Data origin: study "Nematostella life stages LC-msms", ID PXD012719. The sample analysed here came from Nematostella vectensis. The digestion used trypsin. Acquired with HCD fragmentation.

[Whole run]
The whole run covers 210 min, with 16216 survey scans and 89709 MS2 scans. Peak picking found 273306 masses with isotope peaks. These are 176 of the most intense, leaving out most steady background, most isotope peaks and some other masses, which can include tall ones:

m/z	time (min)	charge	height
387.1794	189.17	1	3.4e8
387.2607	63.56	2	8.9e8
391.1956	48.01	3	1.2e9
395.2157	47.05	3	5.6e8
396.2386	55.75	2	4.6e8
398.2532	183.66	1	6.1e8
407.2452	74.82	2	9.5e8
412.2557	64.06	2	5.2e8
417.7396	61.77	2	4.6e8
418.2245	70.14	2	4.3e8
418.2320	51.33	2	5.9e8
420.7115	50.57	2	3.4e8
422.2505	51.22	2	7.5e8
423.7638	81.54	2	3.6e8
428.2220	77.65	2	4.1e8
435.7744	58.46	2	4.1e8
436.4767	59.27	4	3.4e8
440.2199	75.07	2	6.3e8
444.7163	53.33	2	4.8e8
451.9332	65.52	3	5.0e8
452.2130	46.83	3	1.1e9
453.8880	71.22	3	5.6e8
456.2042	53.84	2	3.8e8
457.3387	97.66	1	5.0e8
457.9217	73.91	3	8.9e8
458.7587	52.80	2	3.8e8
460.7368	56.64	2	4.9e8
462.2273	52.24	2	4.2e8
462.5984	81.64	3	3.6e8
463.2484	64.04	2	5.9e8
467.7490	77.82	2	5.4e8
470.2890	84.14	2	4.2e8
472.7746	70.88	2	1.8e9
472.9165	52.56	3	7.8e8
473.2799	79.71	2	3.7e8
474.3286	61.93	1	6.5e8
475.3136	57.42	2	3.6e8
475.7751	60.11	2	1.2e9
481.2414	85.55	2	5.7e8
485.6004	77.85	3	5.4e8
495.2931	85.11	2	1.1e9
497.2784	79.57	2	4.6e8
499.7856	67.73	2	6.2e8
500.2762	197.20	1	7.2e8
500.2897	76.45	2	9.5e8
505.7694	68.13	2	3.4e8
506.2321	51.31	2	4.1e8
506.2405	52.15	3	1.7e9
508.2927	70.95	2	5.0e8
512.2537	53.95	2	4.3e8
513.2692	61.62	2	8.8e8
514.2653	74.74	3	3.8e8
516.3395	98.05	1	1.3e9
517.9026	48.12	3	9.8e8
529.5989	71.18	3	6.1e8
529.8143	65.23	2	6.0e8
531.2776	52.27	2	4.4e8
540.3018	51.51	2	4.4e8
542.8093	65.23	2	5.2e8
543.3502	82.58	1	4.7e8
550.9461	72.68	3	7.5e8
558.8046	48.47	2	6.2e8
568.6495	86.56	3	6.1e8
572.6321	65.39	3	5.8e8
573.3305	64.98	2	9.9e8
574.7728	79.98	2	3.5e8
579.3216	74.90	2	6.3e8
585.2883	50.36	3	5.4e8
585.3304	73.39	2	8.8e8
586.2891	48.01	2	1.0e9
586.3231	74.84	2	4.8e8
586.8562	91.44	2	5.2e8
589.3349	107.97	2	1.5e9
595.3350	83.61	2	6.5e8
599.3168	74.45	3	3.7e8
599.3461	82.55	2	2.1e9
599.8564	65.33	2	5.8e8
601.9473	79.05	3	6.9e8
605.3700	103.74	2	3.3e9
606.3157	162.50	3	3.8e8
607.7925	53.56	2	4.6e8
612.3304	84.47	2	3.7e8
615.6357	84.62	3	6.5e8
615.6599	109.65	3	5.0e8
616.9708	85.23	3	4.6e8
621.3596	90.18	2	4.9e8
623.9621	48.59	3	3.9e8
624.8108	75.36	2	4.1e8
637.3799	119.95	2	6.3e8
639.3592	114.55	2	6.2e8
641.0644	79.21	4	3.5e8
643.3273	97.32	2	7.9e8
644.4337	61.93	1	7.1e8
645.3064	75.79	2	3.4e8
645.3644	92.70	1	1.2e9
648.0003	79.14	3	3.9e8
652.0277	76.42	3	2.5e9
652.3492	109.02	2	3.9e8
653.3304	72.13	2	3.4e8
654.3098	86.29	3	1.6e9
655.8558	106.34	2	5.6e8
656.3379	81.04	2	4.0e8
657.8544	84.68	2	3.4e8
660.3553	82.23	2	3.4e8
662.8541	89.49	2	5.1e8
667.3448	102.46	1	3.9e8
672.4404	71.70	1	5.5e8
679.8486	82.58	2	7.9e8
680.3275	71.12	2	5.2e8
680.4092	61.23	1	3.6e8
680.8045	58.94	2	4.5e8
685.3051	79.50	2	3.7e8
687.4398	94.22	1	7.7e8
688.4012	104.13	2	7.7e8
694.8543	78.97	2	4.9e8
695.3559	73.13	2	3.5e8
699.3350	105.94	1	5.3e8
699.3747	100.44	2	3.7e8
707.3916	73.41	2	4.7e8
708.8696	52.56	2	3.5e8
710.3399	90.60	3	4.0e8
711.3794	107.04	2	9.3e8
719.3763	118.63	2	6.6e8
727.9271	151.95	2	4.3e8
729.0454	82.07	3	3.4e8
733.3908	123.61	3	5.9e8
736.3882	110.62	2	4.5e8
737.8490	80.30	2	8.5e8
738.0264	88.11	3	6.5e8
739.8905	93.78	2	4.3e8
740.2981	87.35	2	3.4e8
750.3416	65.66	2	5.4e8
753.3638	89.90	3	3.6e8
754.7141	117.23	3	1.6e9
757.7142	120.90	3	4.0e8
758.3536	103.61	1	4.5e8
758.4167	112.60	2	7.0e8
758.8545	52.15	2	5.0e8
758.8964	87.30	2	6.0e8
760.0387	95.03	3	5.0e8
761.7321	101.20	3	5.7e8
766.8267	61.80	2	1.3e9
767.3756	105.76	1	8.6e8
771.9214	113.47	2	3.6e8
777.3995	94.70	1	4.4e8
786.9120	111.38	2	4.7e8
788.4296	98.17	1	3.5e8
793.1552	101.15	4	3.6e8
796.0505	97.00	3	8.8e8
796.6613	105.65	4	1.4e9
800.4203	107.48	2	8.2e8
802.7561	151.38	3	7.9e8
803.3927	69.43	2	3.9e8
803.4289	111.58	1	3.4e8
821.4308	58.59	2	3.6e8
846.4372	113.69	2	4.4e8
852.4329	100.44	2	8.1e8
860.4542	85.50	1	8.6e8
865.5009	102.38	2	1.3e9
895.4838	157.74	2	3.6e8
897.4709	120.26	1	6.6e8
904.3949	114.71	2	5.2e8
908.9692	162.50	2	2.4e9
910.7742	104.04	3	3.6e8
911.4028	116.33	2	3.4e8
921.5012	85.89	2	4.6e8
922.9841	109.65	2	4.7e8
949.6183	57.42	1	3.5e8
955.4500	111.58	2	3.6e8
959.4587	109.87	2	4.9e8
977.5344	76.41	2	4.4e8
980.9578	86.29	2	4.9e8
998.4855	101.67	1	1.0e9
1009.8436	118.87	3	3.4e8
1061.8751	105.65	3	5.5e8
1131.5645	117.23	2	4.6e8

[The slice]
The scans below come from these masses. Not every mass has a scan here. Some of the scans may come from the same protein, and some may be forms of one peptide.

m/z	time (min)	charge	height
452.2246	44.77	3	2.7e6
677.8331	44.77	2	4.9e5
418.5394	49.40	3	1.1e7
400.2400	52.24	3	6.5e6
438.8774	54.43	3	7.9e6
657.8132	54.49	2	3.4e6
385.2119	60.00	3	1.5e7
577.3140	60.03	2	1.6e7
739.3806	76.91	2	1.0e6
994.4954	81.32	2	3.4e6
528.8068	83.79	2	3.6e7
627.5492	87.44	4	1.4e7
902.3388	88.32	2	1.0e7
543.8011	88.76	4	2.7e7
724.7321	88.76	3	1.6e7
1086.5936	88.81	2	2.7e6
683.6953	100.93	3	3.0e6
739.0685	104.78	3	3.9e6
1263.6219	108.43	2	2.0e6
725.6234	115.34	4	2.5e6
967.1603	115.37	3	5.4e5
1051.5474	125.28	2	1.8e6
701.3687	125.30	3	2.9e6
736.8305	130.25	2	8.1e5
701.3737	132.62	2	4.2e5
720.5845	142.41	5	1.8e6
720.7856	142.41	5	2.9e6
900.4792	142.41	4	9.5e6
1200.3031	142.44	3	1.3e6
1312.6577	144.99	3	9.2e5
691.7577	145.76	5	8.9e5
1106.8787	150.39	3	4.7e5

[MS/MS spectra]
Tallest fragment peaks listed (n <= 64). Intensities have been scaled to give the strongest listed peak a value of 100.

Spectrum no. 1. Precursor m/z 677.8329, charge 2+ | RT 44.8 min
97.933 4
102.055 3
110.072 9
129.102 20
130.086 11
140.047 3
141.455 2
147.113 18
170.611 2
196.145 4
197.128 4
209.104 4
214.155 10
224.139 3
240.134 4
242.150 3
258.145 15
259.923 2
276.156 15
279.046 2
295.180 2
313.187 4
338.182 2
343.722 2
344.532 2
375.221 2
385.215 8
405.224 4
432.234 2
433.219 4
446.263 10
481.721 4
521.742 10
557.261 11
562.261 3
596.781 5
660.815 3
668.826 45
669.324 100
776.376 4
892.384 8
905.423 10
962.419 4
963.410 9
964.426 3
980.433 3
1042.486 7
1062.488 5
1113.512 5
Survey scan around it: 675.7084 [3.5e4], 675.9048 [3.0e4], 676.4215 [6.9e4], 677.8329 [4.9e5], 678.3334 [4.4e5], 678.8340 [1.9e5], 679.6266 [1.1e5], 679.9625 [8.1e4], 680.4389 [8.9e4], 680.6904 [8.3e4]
What each peak is:
147.11,y1 +K
276.16,y2 +E
375.22,y3 +V
446.26,y4 +A
776.38,y7 +QSD
905.42,y8 +E
1042.49,y9 +H
521.74,y9++
1113.51,y10 +A
557.26,y10++
242.15,b2 +QL
313.19,b3 +A
980.43,b9
129.10,y1-H2O
130.09,y1-NH3
258.15,y2-H2O
224.14,b2-H2O
295.18,b3-H2O
432.23,b4-H2O
433.22,b4-NH3
562.26,b5-NH3
892.38,b8-NH3
962.42,b9-H2O
963.41,b9-NH3
481.72,b9-H2O++
1062.49,b10-NH3
214.16,a2
668.83,parent-H2O++
669.32,parent-NH3++
209.10,int. AH
102.06,imm(E)
110.07,imm(H)
Potential peptides:
* QLAHEQSDAVEK - 0.99
Source protein: Dolichyl-diphosphooligosaccharide--protein glycosyltransferase subunit 1 (NEMVEDRAFT_v1g241029, A7RVR9)

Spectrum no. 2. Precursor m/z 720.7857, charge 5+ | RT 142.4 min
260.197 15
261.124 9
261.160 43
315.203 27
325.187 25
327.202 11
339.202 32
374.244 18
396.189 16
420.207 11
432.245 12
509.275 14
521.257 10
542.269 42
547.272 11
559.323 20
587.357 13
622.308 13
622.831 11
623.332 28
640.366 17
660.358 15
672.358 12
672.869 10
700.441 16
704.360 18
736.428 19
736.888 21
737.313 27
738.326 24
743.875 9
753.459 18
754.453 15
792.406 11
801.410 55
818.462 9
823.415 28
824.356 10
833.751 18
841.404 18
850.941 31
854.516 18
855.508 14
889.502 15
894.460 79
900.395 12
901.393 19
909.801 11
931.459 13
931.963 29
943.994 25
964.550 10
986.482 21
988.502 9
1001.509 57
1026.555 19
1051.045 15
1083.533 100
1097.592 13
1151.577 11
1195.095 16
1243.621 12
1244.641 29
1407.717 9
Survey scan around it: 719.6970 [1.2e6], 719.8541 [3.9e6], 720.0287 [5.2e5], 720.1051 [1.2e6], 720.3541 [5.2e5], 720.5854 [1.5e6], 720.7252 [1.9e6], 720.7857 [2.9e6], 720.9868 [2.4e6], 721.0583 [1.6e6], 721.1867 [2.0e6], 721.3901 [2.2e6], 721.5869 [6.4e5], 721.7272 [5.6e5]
What each peak is:
315.20,y3 +PAK
559.32,y5 +PF
818.46,y7 +MK
889.50,y8 +A
1026.56,y9 +H
1097.59,y10 +A
622.83,y11++ +F
736.89,y13++ +EV
801.41,y14++ +E
850.94,y15++ +V
894.46,y16++ +S
943.99,y17++ +V
1001.51,y18++ +D
1051.05,y19++ +V
1151.58,y22++ +GGS
1195.10,y23++ +S
909.80,y26+++ +PLQ
261.16,b2 +IF
374.24,b3 +L
587.36,b5 +VN
700.44,b6 +L
792.41,y14-H2O++
753.46,b7-H2O
754.45,b7-NH3
854.52,b8-H2O
855.51,b8-NH3
327.20,int. LVN
339.20,int. PLQ
623.33,y11++ isotope
Potential peptides:
* IFLVNLATPLQSGGSVDVSVEEVFAHAMKPFPAK picked at isotope +1 - 0.98
Source protein: Dolichyl-diphosphooligosaccharide--protein glycosyltransferase subunit 1 (NEMVEDRAFT_v1g241029, A7RVR9)

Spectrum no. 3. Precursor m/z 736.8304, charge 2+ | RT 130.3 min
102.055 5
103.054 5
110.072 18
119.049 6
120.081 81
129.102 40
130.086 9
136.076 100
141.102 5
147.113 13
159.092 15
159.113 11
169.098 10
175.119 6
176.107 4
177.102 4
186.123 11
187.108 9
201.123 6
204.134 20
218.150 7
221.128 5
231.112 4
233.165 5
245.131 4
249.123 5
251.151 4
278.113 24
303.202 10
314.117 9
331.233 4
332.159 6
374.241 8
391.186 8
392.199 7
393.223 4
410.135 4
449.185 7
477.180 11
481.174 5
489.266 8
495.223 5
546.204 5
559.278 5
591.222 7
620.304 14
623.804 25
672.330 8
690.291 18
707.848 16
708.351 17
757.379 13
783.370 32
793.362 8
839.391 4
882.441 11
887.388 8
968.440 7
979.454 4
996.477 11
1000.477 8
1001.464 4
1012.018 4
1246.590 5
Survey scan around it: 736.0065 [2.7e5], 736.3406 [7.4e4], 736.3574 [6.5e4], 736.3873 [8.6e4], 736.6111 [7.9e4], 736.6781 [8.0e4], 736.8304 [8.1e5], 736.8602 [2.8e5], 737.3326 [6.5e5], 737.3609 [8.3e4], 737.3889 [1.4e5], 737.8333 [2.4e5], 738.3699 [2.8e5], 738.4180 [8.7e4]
What each peak is:
147.11,y1 +K
204.13,y2 +G
303.20,y3 +V
374.24,y4 +A
489.27,y5 +D
620.30,y6 +M
783.37,y7 +Y
882.44,y8 +V
996.48,y9 +N
314.12,b3 +C[Pyro-carbamidomethyl]GL
477.18,b4 +Y
591.22,b5 +N
690.29,b6 +V
129.10,y1-H2O
130.09,y1-NH3
186.12,y2-H2O
187.11,y2-NH3
979.45,y9-NH3
449.19,a4
410.14,int. YMD
481.17,int. YMDA
136.08,imm(Y)
Potential peptides:
* C[Pyro-carbamidomethyl]GLYNVYMDAVGK - 0.70
Source protein: Dolichyl-diphosphooligosaccharide--protein glycosyltransferase subunit 1 (NEMVEDRAFT_v1g241029, A7RVR9), if the peptide is right

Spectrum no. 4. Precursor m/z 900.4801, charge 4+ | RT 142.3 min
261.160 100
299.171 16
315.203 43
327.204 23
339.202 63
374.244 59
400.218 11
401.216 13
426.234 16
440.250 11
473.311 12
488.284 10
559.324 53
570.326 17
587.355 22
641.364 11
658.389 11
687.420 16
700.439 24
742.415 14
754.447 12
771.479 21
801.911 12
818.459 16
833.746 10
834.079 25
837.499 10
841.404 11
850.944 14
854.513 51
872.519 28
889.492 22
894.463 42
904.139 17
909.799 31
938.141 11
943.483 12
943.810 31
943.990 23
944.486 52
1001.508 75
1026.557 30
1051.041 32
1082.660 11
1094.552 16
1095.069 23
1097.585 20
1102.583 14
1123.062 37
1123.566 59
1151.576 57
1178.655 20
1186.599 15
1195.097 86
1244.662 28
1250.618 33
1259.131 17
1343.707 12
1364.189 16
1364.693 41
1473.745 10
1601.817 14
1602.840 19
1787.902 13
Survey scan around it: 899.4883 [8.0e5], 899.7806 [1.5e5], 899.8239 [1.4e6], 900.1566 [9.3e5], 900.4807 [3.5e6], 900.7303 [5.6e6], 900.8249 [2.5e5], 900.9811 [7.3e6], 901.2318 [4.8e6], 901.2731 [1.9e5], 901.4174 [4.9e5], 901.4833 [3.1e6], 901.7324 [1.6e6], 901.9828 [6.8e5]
What each peak is:
315.20,y3 +PAK
559.32,y5 +PF
687.42,y6 +K
818.46,y7 +M
889.49,y8 +A
1026.56,y9 +H
1097.59,y10 +A
1244.66,y11 +F
1601.82,y14 +EEV
850.94,y15++ +V
1787.90,y16 +S
894.46,y16++
943.99,y17++ +V
1001.51,y18++ +D
1051.04,y19++ +V
1094.55,y20++ +S
1123.06,y21++ +G
1151.58,y22++ +G
1195.10,y23++ +S
1259.13,y24++ +Q
1364.19,y26++ +PL
909.80,y26+++
943.48,y27+++ +T
261.16,b2 +IF
374.24,b3 +L
473.31,b4 +V
587.36,b5 +N
700.44,b6 +L
771.48,b7 +A
872.52,b8 +T
1082.66,b10 +PL
401.22,y7-NH3++
1250.62,y24-NH3++
570.33,b5-NH3
754.45,b7-NH3
854.51,b8-H2O
299.17,int. NLA
327.20,int. LVN
339.20,int. PLQ
400.22,int. NLAT
426.23,int. PLQS
440.25,int. TPLQ
943.81,y27+++ isotope
944.49,y17++ isotope
1123.57,y21++ isotope
1364.69,y26++ isotope
Potential peptides:
* IFLVNLATPLQSGGSVDVSVEEVFAHAMKPFPAK - 0.99
Source protein: Dolichyl-diphosphooligosaccharide--protein glycosyltransferase subunit 1 (NEMVEDRAFT_v1g241029, A7RVR9)

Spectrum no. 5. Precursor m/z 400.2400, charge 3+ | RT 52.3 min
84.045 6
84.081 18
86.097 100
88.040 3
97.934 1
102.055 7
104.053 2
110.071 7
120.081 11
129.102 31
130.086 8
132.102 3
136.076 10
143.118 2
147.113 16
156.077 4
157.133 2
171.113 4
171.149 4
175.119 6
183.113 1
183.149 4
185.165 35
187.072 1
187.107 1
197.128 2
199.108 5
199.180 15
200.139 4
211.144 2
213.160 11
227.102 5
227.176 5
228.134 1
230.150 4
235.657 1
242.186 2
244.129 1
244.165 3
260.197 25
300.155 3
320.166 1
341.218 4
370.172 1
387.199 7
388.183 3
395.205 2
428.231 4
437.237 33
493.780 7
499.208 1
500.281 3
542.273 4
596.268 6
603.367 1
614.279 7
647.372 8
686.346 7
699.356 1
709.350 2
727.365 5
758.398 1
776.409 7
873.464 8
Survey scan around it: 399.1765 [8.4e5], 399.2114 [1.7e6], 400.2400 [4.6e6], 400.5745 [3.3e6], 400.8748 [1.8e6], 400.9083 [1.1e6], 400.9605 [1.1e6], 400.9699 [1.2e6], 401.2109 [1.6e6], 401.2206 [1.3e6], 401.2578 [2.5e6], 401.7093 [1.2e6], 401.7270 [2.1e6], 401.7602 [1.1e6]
What each peak is:
147.11,y1 +K
260.20,y2 +I
647.37,y6
776.41,y7 +E
873.46,y8 +P
437.24,y8++
493.78,y9++ +L
213.16,b2 +VI
129.10,y1-H2O
130.09,y1-NH3
242.19,y2-H2O
758.40,y7-H2O
428.23,y8-H2O++
185.17,a2
183.15,int. LP-CO
187.07,int. EG
199.11,int. PE-CO
199.18,int. IL-CO
211.14,int. LP
227.10,int. PE
227.18,int. IL
244.13,int. KD
388.18,int. GSKD
614.28,int. PEGSKD
84.05,imm(E-H2O)
84.08,imm(K-NH3)
86.10,imm(L/I)
88.04,imm(D)
102.06,imm(E)
Potential peptides:
* VILPEGSKDIK - 0.99
Source protein: Dolichyl-diphosphooligosaccharide--protein glycosyltransferase subunit 1 (NEMVEDRAFT_v1g241029, A7RVR9)

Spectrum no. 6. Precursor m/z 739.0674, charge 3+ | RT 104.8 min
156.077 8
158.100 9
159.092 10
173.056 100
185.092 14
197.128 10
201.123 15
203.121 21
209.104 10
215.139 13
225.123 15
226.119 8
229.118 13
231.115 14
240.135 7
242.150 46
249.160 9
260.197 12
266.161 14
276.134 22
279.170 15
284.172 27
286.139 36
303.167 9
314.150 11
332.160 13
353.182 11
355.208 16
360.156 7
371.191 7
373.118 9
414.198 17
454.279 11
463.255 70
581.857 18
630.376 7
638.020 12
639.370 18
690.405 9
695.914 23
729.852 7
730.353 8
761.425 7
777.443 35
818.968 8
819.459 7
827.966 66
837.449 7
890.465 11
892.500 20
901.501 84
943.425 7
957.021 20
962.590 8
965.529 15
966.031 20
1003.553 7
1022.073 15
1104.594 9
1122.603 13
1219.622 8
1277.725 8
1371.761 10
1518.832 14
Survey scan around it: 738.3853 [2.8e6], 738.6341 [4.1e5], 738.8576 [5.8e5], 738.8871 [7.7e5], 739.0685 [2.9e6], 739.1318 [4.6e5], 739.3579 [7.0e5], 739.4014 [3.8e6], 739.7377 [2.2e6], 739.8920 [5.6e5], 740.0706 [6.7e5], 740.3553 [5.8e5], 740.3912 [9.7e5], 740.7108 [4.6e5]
What each peak is:
284.17,y2 +HK
355.21,y3 +A
454.28,y4 +V
962.59,y9
581.86,y11++ +TV
1277.73,y12 +D
639.37,y12++
695.91,y13++ +L
777.44,y14++ +Y
827.97,y15++ +T
901.50,y16++ +F
965.53,y17++ +Q
1022.07,y18++ +L
173.06,b1 +[Carbamyl]-E
286.14,b2 +L
414.20,b3 +Q
266.16,y2-H2O
818.97,y15-H2O++
819.46,y15-NH3++
892.50,y16-H2O++
957.02,y17-NH3++
197.13,int. PV
201.12,int. TV
209.10,int. AH
229.12,int. LD
242.15,int. LQ
276.13,int. QF
966.03,y17++ isotope
Potential peptides:
* [Carbamyl]-ELQFTYLDTVGRPVVVAHK - 0.90
Source protein: Dolichyl-diphosphooligosaccharide--protein glycosyltransferase subunit 1 (NEMVEDRAFT_v1g241029, A7RVR9)

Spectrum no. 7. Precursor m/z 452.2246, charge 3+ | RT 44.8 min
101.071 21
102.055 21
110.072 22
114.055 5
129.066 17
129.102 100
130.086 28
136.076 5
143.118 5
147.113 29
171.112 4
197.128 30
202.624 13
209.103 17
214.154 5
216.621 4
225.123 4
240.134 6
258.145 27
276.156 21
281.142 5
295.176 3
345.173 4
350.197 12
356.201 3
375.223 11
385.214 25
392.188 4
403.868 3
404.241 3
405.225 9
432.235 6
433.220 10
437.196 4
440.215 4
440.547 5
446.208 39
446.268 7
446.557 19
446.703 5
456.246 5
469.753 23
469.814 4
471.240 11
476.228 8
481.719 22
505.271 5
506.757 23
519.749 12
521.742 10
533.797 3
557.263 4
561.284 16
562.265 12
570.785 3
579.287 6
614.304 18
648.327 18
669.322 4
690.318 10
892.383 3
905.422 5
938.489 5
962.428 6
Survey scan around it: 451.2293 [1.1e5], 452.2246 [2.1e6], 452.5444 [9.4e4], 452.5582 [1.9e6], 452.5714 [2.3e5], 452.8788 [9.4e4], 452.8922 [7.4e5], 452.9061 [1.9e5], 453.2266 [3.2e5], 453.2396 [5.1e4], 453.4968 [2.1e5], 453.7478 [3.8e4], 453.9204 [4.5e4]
Same neutral mass as scan 1, in a different charge state and at about the same time. Recurring here: that scan's y1, y2, y3, y4, y8, y9++ and y10++.
What each peak is:
147.11,y1 +K
276.16,y2 +E
375.22,y3 +V
446.27,y4 +A
561.28,y5 +D
281.14,y5++
648.33,y6 +S
905.42,y8 +EQ
521.74,y9++ +H
557.26,y10++ +A
579.29,b5
129.10,y1-H2O
130.09,y1-NH3
258.15,y2-H2O
225.12,b2-NH3
295.18,b3-H2O
432.24,b4-H2O
433.22,b4-NH3
216.62,b4-H2O++
562.27,b5-NH3
690.32,b6-NH3
345.17,b6-H2O++
892.38,b8-NH3
446.21,b8-H2O++
962.43,b9-H2O
481.72,b9-H2O++
101.07,a1
214.15,a2
446.56,parent-NH3+++
143.12,int. AV-CO
171.11,int. AV
209.10,int. AH
102.06,imm(E)
110.07,imm(H)
Potential peptides:
* QLAHEQSDAVEK - 0.99
Source protein: Dolichyl-diphosphooligosaccharide--protein glycosyltransferase subunit 1 (NEMVEDRAFT_v1g241029, A7RVR9)

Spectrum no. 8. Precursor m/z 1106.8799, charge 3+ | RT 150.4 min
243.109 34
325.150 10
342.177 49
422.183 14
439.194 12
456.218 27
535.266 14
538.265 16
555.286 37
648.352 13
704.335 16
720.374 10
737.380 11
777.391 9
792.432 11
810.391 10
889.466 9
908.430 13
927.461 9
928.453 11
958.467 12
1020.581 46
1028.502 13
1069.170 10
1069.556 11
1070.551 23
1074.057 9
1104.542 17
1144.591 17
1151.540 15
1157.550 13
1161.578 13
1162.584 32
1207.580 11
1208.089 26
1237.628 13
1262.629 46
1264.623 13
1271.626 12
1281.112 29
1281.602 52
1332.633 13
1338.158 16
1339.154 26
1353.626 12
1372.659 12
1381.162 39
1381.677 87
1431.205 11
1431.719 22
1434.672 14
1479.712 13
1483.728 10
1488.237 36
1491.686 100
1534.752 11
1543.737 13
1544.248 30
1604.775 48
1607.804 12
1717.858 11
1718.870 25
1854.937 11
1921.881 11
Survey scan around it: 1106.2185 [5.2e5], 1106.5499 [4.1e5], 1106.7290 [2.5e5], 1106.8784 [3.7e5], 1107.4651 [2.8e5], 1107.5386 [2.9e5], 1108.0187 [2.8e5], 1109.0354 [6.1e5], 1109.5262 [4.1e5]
What each peak is:
422.18,y3 +C[Carbamidomethyl]SR
535.27,y4 +I
648.35,y5 +I
777.39,y6 +E
908.43,y7 +M
1104.54,y9 +PV
1161.58,y10 +G
1262.63,y11 +T
1434.67,y13 +GD
1491.69,y14 +G
1604.78,y15 +I
1717.86,y16 +L
1854.94,y17 +H
1207.58,y22++
1281.11,y23++ +F
1381.16,y25++ +SL
342.18,b3 +NVQ
456.22,b4 +N
555.29,b5 +V
325.15,b3-NH3
439.19,b4-NH3
538.27,b5-NH3
737.38,b7-H2O
1372.66,b12-H2O
243.11,int. QN
1162.58,y10 isotope
1208.09,y22++ isotope
1718.87,y16 isotope
Potential peptides:
* NVQNVSLFIMDEAHLIGGDTGPVMEIIC[Carbamidomethyl]SR picked at isotope +3 - 0.99
Source protein: U5 small nuclear ribonucleoprotein 200 kDa helicase (NEMVEDRAFT_v1g158557, A7RH22)

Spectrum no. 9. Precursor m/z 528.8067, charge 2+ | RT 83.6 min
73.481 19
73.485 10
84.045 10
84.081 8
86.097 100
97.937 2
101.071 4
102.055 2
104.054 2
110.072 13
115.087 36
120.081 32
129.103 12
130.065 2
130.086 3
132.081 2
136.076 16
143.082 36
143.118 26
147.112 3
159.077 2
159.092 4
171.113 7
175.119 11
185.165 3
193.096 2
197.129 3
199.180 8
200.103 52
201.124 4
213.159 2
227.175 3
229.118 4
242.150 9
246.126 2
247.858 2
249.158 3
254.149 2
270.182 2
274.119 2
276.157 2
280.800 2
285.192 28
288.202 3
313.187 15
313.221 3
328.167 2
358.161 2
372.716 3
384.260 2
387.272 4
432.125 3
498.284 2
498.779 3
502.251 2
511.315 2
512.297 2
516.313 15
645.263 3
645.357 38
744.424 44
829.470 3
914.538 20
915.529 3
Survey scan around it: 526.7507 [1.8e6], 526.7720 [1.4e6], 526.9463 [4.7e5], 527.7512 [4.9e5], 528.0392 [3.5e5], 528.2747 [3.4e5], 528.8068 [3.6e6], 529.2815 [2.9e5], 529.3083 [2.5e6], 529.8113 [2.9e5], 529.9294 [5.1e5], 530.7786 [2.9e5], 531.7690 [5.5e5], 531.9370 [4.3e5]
What each peak is:
175.12,y1 +R
288.20,y2 +L
387.27,y3 +V
516.31,y4 +E
645.36,y5 +E
744.42,y6 +V
372.72,y6++
914.54,y8 +GL
143.08,b2 +AA
200.10,b3 +G
313.19,b4 +L
115.09,a2
285.19,a4
143.12,int. GL-CO
171.11,int. GL
185.17,int. LV-CO
201.12,int. VE-CO
213.16,int. LV
229.12,int. VE
242.15,int. AGL
270.18,int. GLV
358.16,int. VEE
84.05,imm(E-H2O)
86.10,imm(L/I)
102.06,imm(E)
Potential peptides:
* AAGLVEEVLR - 0.99
Source protein: Dolichyl-diphosphooligosaccharide--protein glycosyltransferase subunit 1 (NEMVEDRAFT_v1g241029, A7RVR9)

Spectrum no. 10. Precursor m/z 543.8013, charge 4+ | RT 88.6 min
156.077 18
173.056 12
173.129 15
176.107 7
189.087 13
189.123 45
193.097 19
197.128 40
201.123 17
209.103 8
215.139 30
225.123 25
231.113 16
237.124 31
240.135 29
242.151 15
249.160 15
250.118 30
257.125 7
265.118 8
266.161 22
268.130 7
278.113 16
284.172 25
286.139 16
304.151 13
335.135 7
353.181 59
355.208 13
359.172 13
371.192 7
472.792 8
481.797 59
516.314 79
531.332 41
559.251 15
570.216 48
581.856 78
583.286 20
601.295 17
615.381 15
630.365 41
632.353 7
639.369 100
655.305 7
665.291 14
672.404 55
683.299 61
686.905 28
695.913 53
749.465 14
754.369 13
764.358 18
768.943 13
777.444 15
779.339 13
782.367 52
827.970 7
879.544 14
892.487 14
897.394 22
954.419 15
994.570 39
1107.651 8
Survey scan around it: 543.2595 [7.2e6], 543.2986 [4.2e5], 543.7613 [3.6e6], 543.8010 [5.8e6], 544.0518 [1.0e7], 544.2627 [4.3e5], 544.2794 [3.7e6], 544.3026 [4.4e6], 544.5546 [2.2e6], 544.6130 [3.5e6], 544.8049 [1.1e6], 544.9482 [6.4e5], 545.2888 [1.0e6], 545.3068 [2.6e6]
Against scan 6, this peptide measures about 43.00 Da lighter. Recurring here: that scan's y2, y3, y11++, y12++, y13++, y14++ and y15++. Moved by the same mass: that scan's b3 to 371.19.
What each peak is:
284.17,y2 +HK
355.21,y3 +A
749.47,y7
481.80,y9++ +GR
531.33,y10++ +V
581.86,y11++ +T
639.37,y12++ +D
695.91,y13++ +L
777.44,y14++ +Y
827.97,y15++ +T
371.19,b3 +ELQ
782.37,b6 +FTY
266.16,y2-H2O
630.37,y12-H2O++
686.91,y13-H2O++
892.49,y16-H2O++
225.12,b2-H2O
353.18,b3-H2O
601.30,b5-H2O
764.36,b6-H2O
215.14,a2
173.13,int. TV-CO
197.13,int. PV
201.12,int. TV
209.10,int. AH
237.12,int. TY-CO
242.15,int. LQ
265.12,int. TY
Potential peptides:
* ELQFTYLDTVGRPVVVAHK - 0.99
Source protein: Dolichyl-diphosphooligosaccharide--protein glycosyltransferase subunit 1 (NEMVEDRAFT_v1g241029, A7RVR9)

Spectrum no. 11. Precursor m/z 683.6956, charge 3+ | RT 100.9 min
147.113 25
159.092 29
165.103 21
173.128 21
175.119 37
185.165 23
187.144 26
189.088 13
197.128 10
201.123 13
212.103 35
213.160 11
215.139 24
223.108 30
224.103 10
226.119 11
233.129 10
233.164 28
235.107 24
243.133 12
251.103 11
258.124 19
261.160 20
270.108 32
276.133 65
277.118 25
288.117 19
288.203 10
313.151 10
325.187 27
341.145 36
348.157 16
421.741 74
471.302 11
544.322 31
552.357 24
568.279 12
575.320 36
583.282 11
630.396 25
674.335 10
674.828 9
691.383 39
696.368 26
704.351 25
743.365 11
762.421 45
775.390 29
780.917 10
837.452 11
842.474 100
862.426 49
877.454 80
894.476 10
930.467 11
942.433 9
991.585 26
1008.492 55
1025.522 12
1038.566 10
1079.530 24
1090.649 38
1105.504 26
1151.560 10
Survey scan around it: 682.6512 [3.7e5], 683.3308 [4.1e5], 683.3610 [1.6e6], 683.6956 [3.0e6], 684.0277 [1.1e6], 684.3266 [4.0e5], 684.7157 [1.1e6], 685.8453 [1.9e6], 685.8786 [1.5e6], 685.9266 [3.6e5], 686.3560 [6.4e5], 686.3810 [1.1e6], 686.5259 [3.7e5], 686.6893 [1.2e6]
What each peak is:
147.11,y1 +K
630.40,y5
842.47,y7 +PD
421.74,y7++
780.92,y13++
837.45,y14++ +I
894.48,y15++ +N
233.13,a2
Potential peptides:
* YPNIELSFEIPDKNQIK picked at isotope +1 - 0.80
Source protein: U5 small nuclear ribonucleoprotein 200 kDa helicase (NEMVEDRAFT_v1g158557, A7RH22), if the peptide is right

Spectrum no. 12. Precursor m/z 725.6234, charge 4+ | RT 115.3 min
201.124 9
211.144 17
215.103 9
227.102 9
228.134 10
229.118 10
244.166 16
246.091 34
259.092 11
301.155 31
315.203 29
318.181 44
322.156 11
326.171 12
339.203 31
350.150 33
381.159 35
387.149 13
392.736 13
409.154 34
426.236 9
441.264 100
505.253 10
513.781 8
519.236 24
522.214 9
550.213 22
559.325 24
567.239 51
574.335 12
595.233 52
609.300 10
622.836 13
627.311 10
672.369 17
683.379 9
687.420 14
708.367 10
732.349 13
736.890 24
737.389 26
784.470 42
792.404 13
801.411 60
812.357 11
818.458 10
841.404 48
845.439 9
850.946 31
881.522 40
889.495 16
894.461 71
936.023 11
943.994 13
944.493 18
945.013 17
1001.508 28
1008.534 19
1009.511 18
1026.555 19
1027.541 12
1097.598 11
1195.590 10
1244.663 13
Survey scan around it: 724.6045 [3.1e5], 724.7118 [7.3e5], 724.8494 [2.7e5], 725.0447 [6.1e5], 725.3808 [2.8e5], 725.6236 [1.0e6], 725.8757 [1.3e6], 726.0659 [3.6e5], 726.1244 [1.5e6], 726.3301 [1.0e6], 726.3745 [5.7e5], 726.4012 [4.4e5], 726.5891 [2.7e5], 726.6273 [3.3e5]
Relative to scan 4, this peptide measures about 699.43 Da lighter. The peaks in common include that scan's y8, y9, y10, y11, y15++, y16++, y17++ and y18++.
What each peak is:
315.20,y3 +PAK
559.33,y5 +PF
687.42,y6 +K
818.46,y7 +M
889.50,y8 +A
1026.56,y9 +H
513.78,y9++
1097.60,y10 +A
1244.66,y11 +F
622.84,y11++
672.37,y12++ +V
736.89,y13++ +E
801.41,y14++ +E
850.95,y15++ +V
894.46,y16++ +S
943.99,y17++ +V
1001.51,y18++ +D
201.12,y2-NH3
792.40,y14-H2O++
318.18,int. VFA
339.20,int. PLQ
426.24,int. PLQS
737.39,y13++ isotope
944.49,y17++ isotope
Potential peptides:
* ATPLQSGGSVDVSVEEVFAHAMKPFPAK - 0.99
Source protein: Dolichyl-diphosphooligosaccharide--protein glycosyltransferase subunit 1 (NEMVEDRAFT_v1g241029, A7RVR9)

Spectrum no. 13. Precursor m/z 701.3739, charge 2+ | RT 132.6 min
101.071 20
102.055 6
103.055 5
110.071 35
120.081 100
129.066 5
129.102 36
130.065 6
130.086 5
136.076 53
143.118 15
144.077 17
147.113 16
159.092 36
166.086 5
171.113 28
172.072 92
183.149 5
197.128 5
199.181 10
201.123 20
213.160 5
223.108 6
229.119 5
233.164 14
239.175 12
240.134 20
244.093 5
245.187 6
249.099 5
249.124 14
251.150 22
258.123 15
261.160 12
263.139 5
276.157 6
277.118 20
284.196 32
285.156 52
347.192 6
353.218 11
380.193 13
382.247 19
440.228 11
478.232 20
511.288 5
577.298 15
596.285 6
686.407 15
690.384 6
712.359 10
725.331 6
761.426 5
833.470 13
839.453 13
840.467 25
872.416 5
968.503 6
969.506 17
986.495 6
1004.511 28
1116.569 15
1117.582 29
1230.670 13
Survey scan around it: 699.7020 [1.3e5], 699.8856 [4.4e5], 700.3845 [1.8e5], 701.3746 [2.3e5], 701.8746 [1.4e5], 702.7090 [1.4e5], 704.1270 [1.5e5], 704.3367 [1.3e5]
What each peak is:
147.11,y1 +K
276.16,y2 +E
347.19,y3 +A
478.23,y4 +M
577.30,y5 +V
690.38,y6 +I
761.43,y7 +A
1004.51,y9 +DQ
1117.58,y10 +L
1230.67,y11 +L
172.07,b1 +[Carbamyl]-Q
285.16,b2 +L
712.36,b6
129.10,y1-H2O
130.09,y1-NH3
986.50,y9-H2O
144.08,a1
284.20,int. AIV
101.07,imm(Q)
102.06,imm(E)
Potential peptides:
* [Carbamyl]-QLLDQAIVMAEK - 0.90
Source protein: Dolichyl-diphosphooligosaccharide--protein glycosyltransferase subunit 1 (NEMVEDRAFT_v1g241029, A7RVR9)

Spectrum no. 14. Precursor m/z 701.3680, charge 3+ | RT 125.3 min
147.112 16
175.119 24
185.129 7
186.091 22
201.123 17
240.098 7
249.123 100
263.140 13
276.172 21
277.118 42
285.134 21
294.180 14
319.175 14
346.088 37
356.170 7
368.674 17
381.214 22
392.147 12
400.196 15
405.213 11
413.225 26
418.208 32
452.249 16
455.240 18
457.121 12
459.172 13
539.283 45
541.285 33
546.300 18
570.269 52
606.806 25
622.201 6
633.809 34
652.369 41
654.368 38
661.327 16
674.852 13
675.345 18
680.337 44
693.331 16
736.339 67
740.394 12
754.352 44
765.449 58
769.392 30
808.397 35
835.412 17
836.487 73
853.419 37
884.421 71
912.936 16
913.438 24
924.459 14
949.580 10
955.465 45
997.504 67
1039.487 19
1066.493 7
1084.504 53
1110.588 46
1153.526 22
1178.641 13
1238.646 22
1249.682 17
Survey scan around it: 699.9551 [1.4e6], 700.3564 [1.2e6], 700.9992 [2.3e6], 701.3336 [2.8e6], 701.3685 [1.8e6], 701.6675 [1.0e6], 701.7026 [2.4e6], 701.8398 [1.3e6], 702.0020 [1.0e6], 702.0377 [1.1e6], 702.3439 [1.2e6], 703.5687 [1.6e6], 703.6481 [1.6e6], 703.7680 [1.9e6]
What each peak is:
147.11,y1 +K
294.18,y2 +F
381.21,y3 +S
452.25,y4 +A
539.28,y5 +S
652.37,y6 +L
765.45,y7 +L
836.49,y8 +A
949.58,y9 +L
1178.64,y11 +DN
1249.68,y12 +A
285.13,b2 +HF
356.17,b3 +A
455.24,b4 +V
570.27,b5 +D
754.35,b7 +PS
853.42,b8 +V
924.46,b9 +A
1039.49,b10 +D
1153.53,b11 +N
633.81,b12++ +L
276.17,y2-H2O
736.34,b7-H2O
368.67,b7-H2O++
835.41,b8-H2O
418.21,b8-H2O++
185.13,int. LA
201.12,int. LS
Potential peptides:
* HFAVDPSVADNLALLSASFK - 0.99
Source protein: Dolichyl-diphosphooligosaccharide--protein glycosyltransferase subunit 1 (NEMVEDRAFT_v1g241029, A7RVR9)

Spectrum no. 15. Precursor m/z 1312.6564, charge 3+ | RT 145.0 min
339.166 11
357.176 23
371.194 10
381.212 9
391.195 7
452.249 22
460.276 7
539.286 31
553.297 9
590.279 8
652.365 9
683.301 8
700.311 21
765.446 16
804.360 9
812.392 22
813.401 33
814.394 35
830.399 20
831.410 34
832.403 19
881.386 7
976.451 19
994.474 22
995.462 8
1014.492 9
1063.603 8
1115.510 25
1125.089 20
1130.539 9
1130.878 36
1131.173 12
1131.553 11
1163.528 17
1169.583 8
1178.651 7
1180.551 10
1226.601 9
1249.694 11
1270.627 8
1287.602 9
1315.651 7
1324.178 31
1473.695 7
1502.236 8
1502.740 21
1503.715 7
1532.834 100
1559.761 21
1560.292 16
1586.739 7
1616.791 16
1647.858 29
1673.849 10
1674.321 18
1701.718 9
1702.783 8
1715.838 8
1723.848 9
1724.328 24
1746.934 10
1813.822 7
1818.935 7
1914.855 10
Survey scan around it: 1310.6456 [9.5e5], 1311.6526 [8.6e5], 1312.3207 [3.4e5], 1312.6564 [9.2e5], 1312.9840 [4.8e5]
What each peak is:
381.21,y3 +SFK
452.25,y4 +A
539.29,y5 +S
652.37,y6 +L
765.45,y7 +L
1063.60,y10 +NLA
1178.65,y11 +D
1249.69,y12 +A
1532.83,y15 +PSV
1647.86,y16 +D
1746.93,y17 +V
1125.09,y21++
1324.18,y25++
1502.24,y29++
1616.79,y31++ +DN
1723.85,y33++ +TL
1287.60,b13
1315.65,y25-NH3++
357.18,b4-H2O
976.45,b19-H2O++
1502.74,y29++ isotope
Potential peptides:
* VSTSITLDNGGNQPVDSFHFAVDPSVADNLALLSASFK picked at isotope +2 - 0.80
* VSTSITLDN[Deamidated]GGNQPVDSFHFAVDPSVADNLALLSASFK picked at isotope +1 - 0.05
Deamidation and a 13C precursor both add about 1 Da.
Source protein: Dolichyl-diphosphooligosaccharide--protein glycosyltransferase subunit 1 (NEMVEDRAFT_v1g241029, A7RVR9)

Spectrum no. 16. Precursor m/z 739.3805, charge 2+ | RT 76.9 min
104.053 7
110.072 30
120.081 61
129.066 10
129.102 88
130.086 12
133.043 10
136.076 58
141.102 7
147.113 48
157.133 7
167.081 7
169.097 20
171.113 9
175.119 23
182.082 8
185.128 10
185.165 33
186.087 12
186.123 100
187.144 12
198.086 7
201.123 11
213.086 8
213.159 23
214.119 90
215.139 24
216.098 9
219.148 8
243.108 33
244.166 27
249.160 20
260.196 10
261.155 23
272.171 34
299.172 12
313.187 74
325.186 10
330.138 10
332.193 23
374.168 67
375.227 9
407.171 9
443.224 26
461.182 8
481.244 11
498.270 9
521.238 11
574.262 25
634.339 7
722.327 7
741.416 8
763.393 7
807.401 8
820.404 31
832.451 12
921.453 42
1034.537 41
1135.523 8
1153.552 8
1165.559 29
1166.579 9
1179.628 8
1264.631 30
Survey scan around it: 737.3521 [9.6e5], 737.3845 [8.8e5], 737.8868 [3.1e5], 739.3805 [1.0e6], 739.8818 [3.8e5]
What each peak is:
147.11,y1 +K
260.20,y2 +L
375.23,y3 +D
634.34,y6 +TSA
763.39,y7 +E
820.40,y8 +G
921.45,y9 +T
1034.54,y10 +L
1264.63,y12 +VM
214.12,b2 +NV
313.19,b3 +V
129.10,y1-H2O
130.09,y1-NH3
186.12,a2
104.05,imm(M)
Potential peptides:
* NVVMLTGETSADLK - 0.99
Source protein: U5 small nuclear ribonucleoprotein 200 kDa helicase (NEMVEDRAFT_v1g158557, A7RH22)

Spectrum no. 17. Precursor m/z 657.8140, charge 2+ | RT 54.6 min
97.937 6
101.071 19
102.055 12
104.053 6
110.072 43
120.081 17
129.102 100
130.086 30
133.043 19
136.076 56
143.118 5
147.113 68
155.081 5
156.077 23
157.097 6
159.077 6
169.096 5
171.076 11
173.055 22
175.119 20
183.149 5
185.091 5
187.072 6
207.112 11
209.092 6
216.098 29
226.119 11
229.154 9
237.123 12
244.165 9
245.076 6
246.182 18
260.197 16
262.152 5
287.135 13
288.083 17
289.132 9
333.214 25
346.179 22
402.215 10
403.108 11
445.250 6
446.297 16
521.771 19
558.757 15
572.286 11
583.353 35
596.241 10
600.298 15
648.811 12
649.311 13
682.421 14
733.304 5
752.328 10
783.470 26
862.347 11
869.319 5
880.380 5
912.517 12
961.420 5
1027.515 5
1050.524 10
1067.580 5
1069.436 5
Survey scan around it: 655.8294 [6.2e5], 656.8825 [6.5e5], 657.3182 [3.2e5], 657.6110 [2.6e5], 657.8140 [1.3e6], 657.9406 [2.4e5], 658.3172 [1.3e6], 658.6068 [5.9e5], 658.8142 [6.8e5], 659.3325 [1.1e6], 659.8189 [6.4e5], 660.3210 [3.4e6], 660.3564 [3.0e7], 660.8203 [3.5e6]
What each peak is:
147.11,y1 +K
246.18,y2 +V
333.21,y3 +S
446.30,y4 +L
583.35,y5 +H
682.42,y6 +V
783.47,y7 +T
912.52,y8 +E
600.30,y11++ +GDD
173.06,b2 +DG
288.08,b3 +D
403.11,b4 +D
869.32,b8
1069.44,b10 +LS
129.10,y1-H2O
130.09,y1-NH3
229.15,y2-NH3
648.81,parent-H2O++
102.06,imm(E)
110.07,imm(H)
649.31,parent-H2O++ isotope
Potential peptides:
* DGDDETVHLSVK - 0.99
Source protein: Dolichyl-diphosphooligosaccharide--protein glycosyltransferase subunit 1 (NEMVEDRAFT_v1g241029, A7RVR9)

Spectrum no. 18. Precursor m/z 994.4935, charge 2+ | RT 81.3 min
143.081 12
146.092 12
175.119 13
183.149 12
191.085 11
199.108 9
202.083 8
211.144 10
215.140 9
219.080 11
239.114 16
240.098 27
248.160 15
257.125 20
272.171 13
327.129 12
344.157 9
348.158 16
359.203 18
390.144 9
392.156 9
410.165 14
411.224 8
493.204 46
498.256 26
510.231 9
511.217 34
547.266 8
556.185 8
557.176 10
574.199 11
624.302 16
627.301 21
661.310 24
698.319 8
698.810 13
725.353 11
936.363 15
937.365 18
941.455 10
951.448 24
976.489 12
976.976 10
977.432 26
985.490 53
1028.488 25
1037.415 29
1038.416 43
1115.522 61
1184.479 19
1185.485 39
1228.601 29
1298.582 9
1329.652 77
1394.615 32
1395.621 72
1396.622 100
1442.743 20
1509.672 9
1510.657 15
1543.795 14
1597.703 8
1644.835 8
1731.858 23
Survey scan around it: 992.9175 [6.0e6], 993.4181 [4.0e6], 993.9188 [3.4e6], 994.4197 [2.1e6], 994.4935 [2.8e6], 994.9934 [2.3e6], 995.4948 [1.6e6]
What each peak is:
248.16,y2 +TK
411.22,y3 +Y
498.26,y4 +S
627.30,y5 +E
941.46,y8 +SNI
1028.49,y9 +S
1115.52,y10 +S
1228.60,y11 +L
1329.65,y12 +T
1442.74,y13 +I
1543.80,y14 +T
1644.84,y15 +T
1731.86,y16 +S
257.13,b2 +QQ
344.16,b3 +S
239.11,b2-H2O
240.10,b2-NH3
327.13,b3-NH3
985.49,parent-H2O++
Potential peptides:
* QQSTTITLSSSNIESYTK - 0.99
Source protein: Dolichyl-diphosphooligosaccharide--protein glycosyltransferase subunit 1 (NEMVEDRAFT_v1g241029, A7RVR9)

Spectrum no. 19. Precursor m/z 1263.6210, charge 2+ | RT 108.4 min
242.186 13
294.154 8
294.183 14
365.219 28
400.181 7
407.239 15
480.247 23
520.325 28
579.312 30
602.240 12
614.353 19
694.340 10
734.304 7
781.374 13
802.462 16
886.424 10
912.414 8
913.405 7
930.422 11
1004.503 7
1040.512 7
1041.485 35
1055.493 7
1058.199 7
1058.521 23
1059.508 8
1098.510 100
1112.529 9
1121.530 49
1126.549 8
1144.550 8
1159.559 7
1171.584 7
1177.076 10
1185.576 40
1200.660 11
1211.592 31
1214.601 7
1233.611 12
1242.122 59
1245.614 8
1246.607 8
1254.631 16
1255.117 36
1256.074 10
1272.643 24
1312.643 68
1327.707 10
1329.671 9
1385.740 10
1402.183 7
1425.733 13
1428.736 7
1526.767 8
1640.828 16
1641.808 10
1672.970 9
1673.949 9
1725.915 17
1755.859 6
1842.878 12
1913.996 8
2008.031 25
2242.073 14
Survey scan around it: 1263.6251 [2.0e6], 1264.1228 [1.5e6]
What each peak is:
294.18,y2 +FK
365.22,y3 +A
480.25,y4 +D
579.31,y5 +V
694.34,y6 +D
781.37,y7 +S
1041.49,y9 +PY
1098.51,y10 +G
1211.59,y11 +L
1312.64,y12 +T
1425.73,y13 +I
1526.77,y14 +T
1640.83,y15 +N
1755.86,y16 +D
1842.88,y17 +S
2242.07,y21
1121.53,y21++
1185.58,y22++ +K
886.42,b8
1214.60,b11 +NTI
1428.74,b13 +TL
1112.53,y21-H2O++
1177.08,y22-NH3++
1254.63,parent-H2O++
1255.12,parent-NH3++
400.18,int. PSSQ
602.24,int. PSSQSD
Potential peptides:
* [Carbamyl]-LKPSSQSDNTITLGPYSDVDAFK - 0.85
Source protein: Dolichyl-diphosphooligosaccharide--protein glycosyltransferase subunit 1 (NEMVEDRAFT_v1g241029, A7RVR9)

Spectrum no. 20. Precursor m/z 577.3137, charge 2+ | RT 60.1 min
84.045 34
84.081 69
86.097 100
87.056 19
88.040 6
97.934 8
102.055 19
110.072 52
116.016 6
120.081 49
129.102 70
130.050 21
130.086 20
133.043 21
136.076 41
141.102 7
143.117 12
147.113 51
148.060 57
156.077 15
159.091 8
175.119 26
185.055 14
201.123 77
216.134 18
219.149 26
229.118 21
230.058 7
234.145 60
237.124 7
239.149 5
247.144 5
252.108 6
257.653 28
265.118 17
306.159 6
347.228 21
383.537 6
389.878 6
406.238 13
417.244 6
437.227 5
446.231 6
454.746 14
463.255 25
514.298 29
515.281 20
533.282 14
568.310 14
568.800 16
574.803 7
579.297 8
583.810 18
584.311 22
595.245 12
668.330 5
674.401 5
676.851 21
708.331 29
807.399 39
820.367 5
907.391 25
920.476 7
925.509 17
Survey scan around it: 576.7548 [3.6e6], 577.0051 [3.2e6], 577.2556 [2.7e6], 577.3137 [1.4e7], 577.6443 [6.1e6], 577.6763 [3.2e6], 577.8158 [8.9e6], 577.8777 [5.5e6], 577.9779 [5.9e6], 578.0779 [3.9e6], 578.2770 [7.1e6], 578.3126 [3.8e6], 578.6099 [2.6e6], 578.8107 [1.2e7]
What each peak is:
147.11,y1 +K
234.15,y2 +S
347.23,y3 +L
674.40,y6 +DLV
406.24,y7++ +H
925.51,y8 +N
463.26,y8++
229.12,b2 +DI
595.25,b5 +NHD
708.33,b6 +L
807.40,b7 +V
920.48,b8 +L
129.10,y1-H2O
130.09,y1-NH3
216.13,y2-H2O
454.75,y8-NH3++
88.04,a1
201.12,a2
568.31,parent-H2O++
568.80,parent-NH3++
252.11,int. NH
84.08,imm(K-NH3)
86.10,imm(L/I)
87.06,imm(N)
110.07,imm(H)
Potential peptides:
* DINHDLVLSK - 0.99
Source protein: Dolichyl-diphosphooligosaccharide--protein glycosyltransferase subunit 1 (NEMVEDRAFT_v1g241029, A7RVR9)

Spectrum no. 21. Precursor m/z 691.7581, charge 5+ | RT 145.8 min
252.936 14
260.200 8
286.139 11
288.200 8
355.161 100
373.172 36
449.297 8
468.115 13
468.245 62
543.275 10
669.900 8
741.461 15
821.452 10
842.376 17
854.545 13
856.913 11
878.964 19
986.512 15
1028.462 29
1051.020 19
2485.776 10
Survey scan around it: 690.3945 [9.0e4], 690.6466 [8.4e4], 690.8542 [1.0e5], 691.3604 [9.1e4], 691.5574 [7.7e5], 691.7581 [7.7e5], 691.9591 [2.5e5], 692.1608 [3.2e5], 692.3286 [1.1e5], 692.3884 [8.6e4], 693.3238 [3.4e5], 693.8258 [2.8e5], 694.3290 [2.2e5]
What each peak is:
260.20,y2 +LK
821.45,y13++
878.96,y14++ +D
842.38,b8
1028.46,b9 +W
Potential peptides:
* VHGNSEAFWILVEDVDSEIILHHEYFLLK picked at isotope +2 - 0.60
Source protein: U5 small nuclear ribonucleoprotein 200 kDa helicase (NEMVEDRAFT_v1g158557, A7RH22), if the peptide is right

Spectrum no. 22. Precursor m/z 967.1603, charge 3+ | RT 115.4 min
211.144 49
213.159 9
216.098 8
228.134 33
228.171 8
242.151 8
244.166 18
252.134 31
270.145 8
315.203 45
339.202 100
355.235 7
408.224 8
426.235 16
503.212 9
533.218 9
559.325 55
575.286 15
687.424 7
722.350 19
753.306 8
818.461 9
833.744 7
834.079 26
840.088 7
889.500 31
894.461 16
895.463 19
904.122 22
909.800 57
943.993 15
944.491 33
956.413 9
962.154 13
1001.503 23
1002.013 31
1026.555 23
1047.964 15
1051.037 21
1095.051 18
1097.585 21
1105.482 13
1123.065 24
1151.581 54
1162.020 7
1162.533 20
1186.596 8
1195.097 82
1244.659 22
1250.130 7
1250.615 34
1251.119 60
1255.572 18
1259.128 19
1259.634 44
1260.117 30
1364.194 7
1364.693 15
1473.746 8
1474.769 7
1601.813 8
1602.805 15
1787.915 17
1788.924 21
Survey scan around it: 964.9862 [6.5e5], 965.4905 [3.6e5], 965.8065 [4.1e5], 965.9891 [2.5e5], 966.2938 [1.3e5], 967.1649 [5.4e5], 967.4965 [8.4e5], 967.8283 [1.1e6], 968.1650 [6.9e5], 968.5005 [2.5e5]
The same neutral mass as scan 12, at another charge and at about the same time. Recurring here: that scan's y7, y8, y9, y10, y11, y16++, y17++ and y18++.
What each peak is:
315.20,y3 +PAK
559.33,y5 +PF
687.42,y6 +K
818.46,y7 +M
889.50,y8 +A
1026.56,y9 +H
1097.59,y10 +A
1244.66,y11 +F
1601.81,y14 +EEV
1787.92,y16 +SV
894.46,y16++
943.99,y17++ +V
1001.50,y18++ +D
1051.04,y19++ +V
1123.07,y21++ +GS
1151.58,y22++ +G
1195.10,y23++ +S
1259.13,y24++ +Q
1364.19,y26++ +PL
909.80,y26+++
270.15,b3 +ATP
1186.60,y23-NH3++
1250.13,y24-H2O++
1250.62,y24-NH3++
252.13,b3-H2O
242.15,a3
211.14,int. PL
216.10,int. QS
339.20,int. PLQ
426.24,int. PLQS
1002.01,y18++ isotope
1251.12,y24-NH3++ isotope
1259.63,y24++ isotope
1364.69,y26++ isotope
1602.81,y14 isotope
1788.92,y16 isotope
Potential peptides:
* ATPLQSGGSVDVSVEEVFAHAMKPFPAK - 0.99
Source protein: Dolichyl-diphosphooligosaccharide--protein glycosyltransferase subunit 1 (NEMVEDRAFT_v1g241029, A7RVR9)

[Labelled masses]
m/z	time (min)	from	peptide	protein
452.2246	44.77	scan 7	QLAHEQSDAVEK	Dolichyl-diphosphooligosaccharide--protein glycosyltransferase subunit 1 (A7RVR9)
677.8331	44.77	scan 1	QLAHEQSDAVEK	Dolichyl-diphosphooligosaccharide--protein glycosyltransferase subunit 1 (A7RVR9)
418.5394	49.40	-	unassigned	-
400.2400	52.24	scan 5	VILPEGSKDIK	Dolichyl-diphosphooligosaccharide--protein glycosyltransferase subunit 1 (A7RVR9)
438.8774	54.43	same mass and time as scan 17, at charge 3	DGDDETVHLSVK	Dolichyl-diphosphooligosaccharide--protein glycosyltransferase subunit 1 (A7RVR9)
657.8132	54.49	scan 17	DGDDETVHLSVK	Dolichyl-diphosphooligosaccharide--protein glycosyltransferase subunit 1 (A7RVR9)
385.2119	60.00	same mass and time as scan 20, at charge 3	DINHDLVLSK	Dolichyl-diphosphooligosaccharide--protein glycosyltransferase subunit 1 (A7RVR9)
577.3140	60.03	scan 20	DINHDLVLSK	Dolichyl-diphosphooligosaccharide--protein glycosyltransferase subunit 1 (A7RVR9)
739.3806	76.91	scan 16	NVVMLTGETSADLK	U5 small nuclear ribonucleoprotein 200 kDa helicase (A7RH22)
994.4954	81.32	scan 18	QQSTTITLSSSNIESYTK	Dolichyl-diphosphooligosaccharide--protein glycosyltransferase subunit 1 (A7RVR9)
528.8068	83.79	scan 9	AAGLVEEVLR	Dolichyl-diphosphooligosaccharide--protein glycosyltransferase subunit 1 (A7RVR9)
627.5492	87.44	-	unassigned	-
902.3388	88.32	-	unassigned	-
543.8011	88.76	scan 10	ELQFTYLDTVGRPVVVAHK	Dolichyl-diphosphooligosaccharide--protein glycosyltransferase subunit 1 (A7RVR9)
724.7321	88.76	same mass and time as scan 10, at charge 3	ELQFTYLDTVGRPVVVAHK	Dolichyl-diphosphooligosaccharide--protein glycosyltransferase subunit 1 (A7RVR9)
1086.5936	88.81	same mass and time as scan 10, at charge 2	ELQFTYLDTVGRPVVVAHK	Dolichyl-diphosphooligosaccharide--protein glycosyltransferase subunit 1 (A7RVR9)
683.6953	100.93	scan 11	YPNIELSFEIPDKNQIK picked at isotope +1 (uncertain)	U5 small nuclear ribonucleoprotein 200 kDa helicase (A7RH22), if the peptide is right
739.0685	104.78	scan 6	[Carbamyl]-ELQFTYLDTVGRPVVVAHK	Dolichyl-diphosphooligosaccharide--protein glycosyltransferase subunit 1 (A7RVR9)
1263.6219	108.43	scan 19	[Carbamyl]-LKPSSQSDNTITLGPYSDVDAFK	Dolichyl-diphosphooligosaccharide--protein glycosyltransferase subunit 1 (A7RVR9)
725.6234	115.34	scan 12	ATPLQSGGSVDVSVEEVFAHAMKPFPAK	Dolichyl-diphosphooligosaccharide--protein glycosyltransferase subunit 1 (A7RVR9)
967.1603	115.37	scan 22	ATPLQSGGSVDVSVEEVFAHAMKPFPAK	Dolichyl-diphosphooligosaccharide--protein glycosyltransferase subunit 1 (A7RVR9)
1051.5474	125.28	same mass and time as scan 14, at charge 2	HFAVDPSVADNLALLSASFK	Dolichyl-diphosphooligosaccharide--protein glycosyltransferase subunit 1 (A7RVR9)
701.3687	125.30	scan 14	HFAVDPSVADNLALLSASFK	Dolichyl-diphosphooligosaccharide--protein glycosyltransferase subunit 1 (A7RVR9)
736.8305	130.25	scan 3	C[Pyro-carbamidomethyl]GLYNVYMDAVGK (uncertain)	Dolichyl-diphosphooligosaccharide--protein glycosyltransferase subunit 1 (A7RVR9), if the peptide is right
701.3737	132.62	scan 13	[Carbamyl]-QLLDQAIVMAEK	Dolichyl-diphosphooligosaccharide--protein glycosyltransferase subunit 1 (A7RVR9)
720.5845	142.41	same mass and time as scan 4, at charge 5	IFLVNLATPLQSGGSVDVSVEEVFAHAMKPFPAK	Dolichyl-diphosphooligosaccharide--protein glycosyltransferase subunit 1 (A7RVR9)
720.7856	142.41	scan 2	IFLVNLATPLQSGGSVDVSVEEVFAHAMKPFPAK picked at isotope +1	Dolichyl-diphosphooligosaccharide--protein glycosyltransferase subunit 1 (A7RVR9)
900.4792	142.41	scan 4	IFLVNLATPLQSGGSVDVSVEEVFAHAMKPFPAK	Dolichyl-diphosphooligosaccharide--protein glycosyltransferase subunit 1 (A7RVR9)
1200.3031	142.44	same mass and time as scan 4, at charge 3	IFLVNLATPLQSGGSVDVSVEEVFAHAMKPFPAK	Dolichyl-diphosphooligosaccharide--protein glycosyltransferase subunit 1 (A7RVR9)
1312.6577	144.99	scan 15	VSTSITLDNGGNQPVDSFHFAVDPSVADNLALLSASFK picked at isotope +2 (uncertain)	Dolichyl-diphosphooligosaccharide--protein glycosyltransferase subunit 1 (A7RVR9)
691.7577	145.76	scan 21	VHGNSEAFWILVEDVDSEIILHHEYFLLK picked at isotope +2 (uncertain)	U5 small nuclear ribonucleoprotein 200 kDa helicase (A7RH22), if the peptide is right
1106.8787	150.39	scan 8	NVQNVSLFIMDEAHLIGGDTGPVMEIIC[Carbamidomethyl]SR picked at isotope +3	U5 small nuclear ribonucleoprotein 200 kDa helicase (A7RH22)

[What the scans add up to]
- Scans 1, 2, 4, 5, 6, 7, 9, 10, 12, 13, 14, 15, 17, 18, 19, 20 and 22: 13 peptides of Dolichyl-diphosphooligosaccharide--protein glycosyltransferase subunit 1 (NEMVEDRAFT_v1g241029, A7RVR9). These scans cover residues 25-34, 48-97, 109-142, 167-207, 367-377, 390-408, 470-479, 531-542 and 555-566 of its 602 residues. Scan 3 may belong here too.
- Scans 8 and 16: 2 peptides of U5 small nuclear ribonucleoprotein 200 kDa helicase (NEMVEDRAFT_v1g158557, A7RH22). These scans cover residues 1404-1417 and 1444-1473 of its 2147 residues. Scans 11 and 21 may belong here too.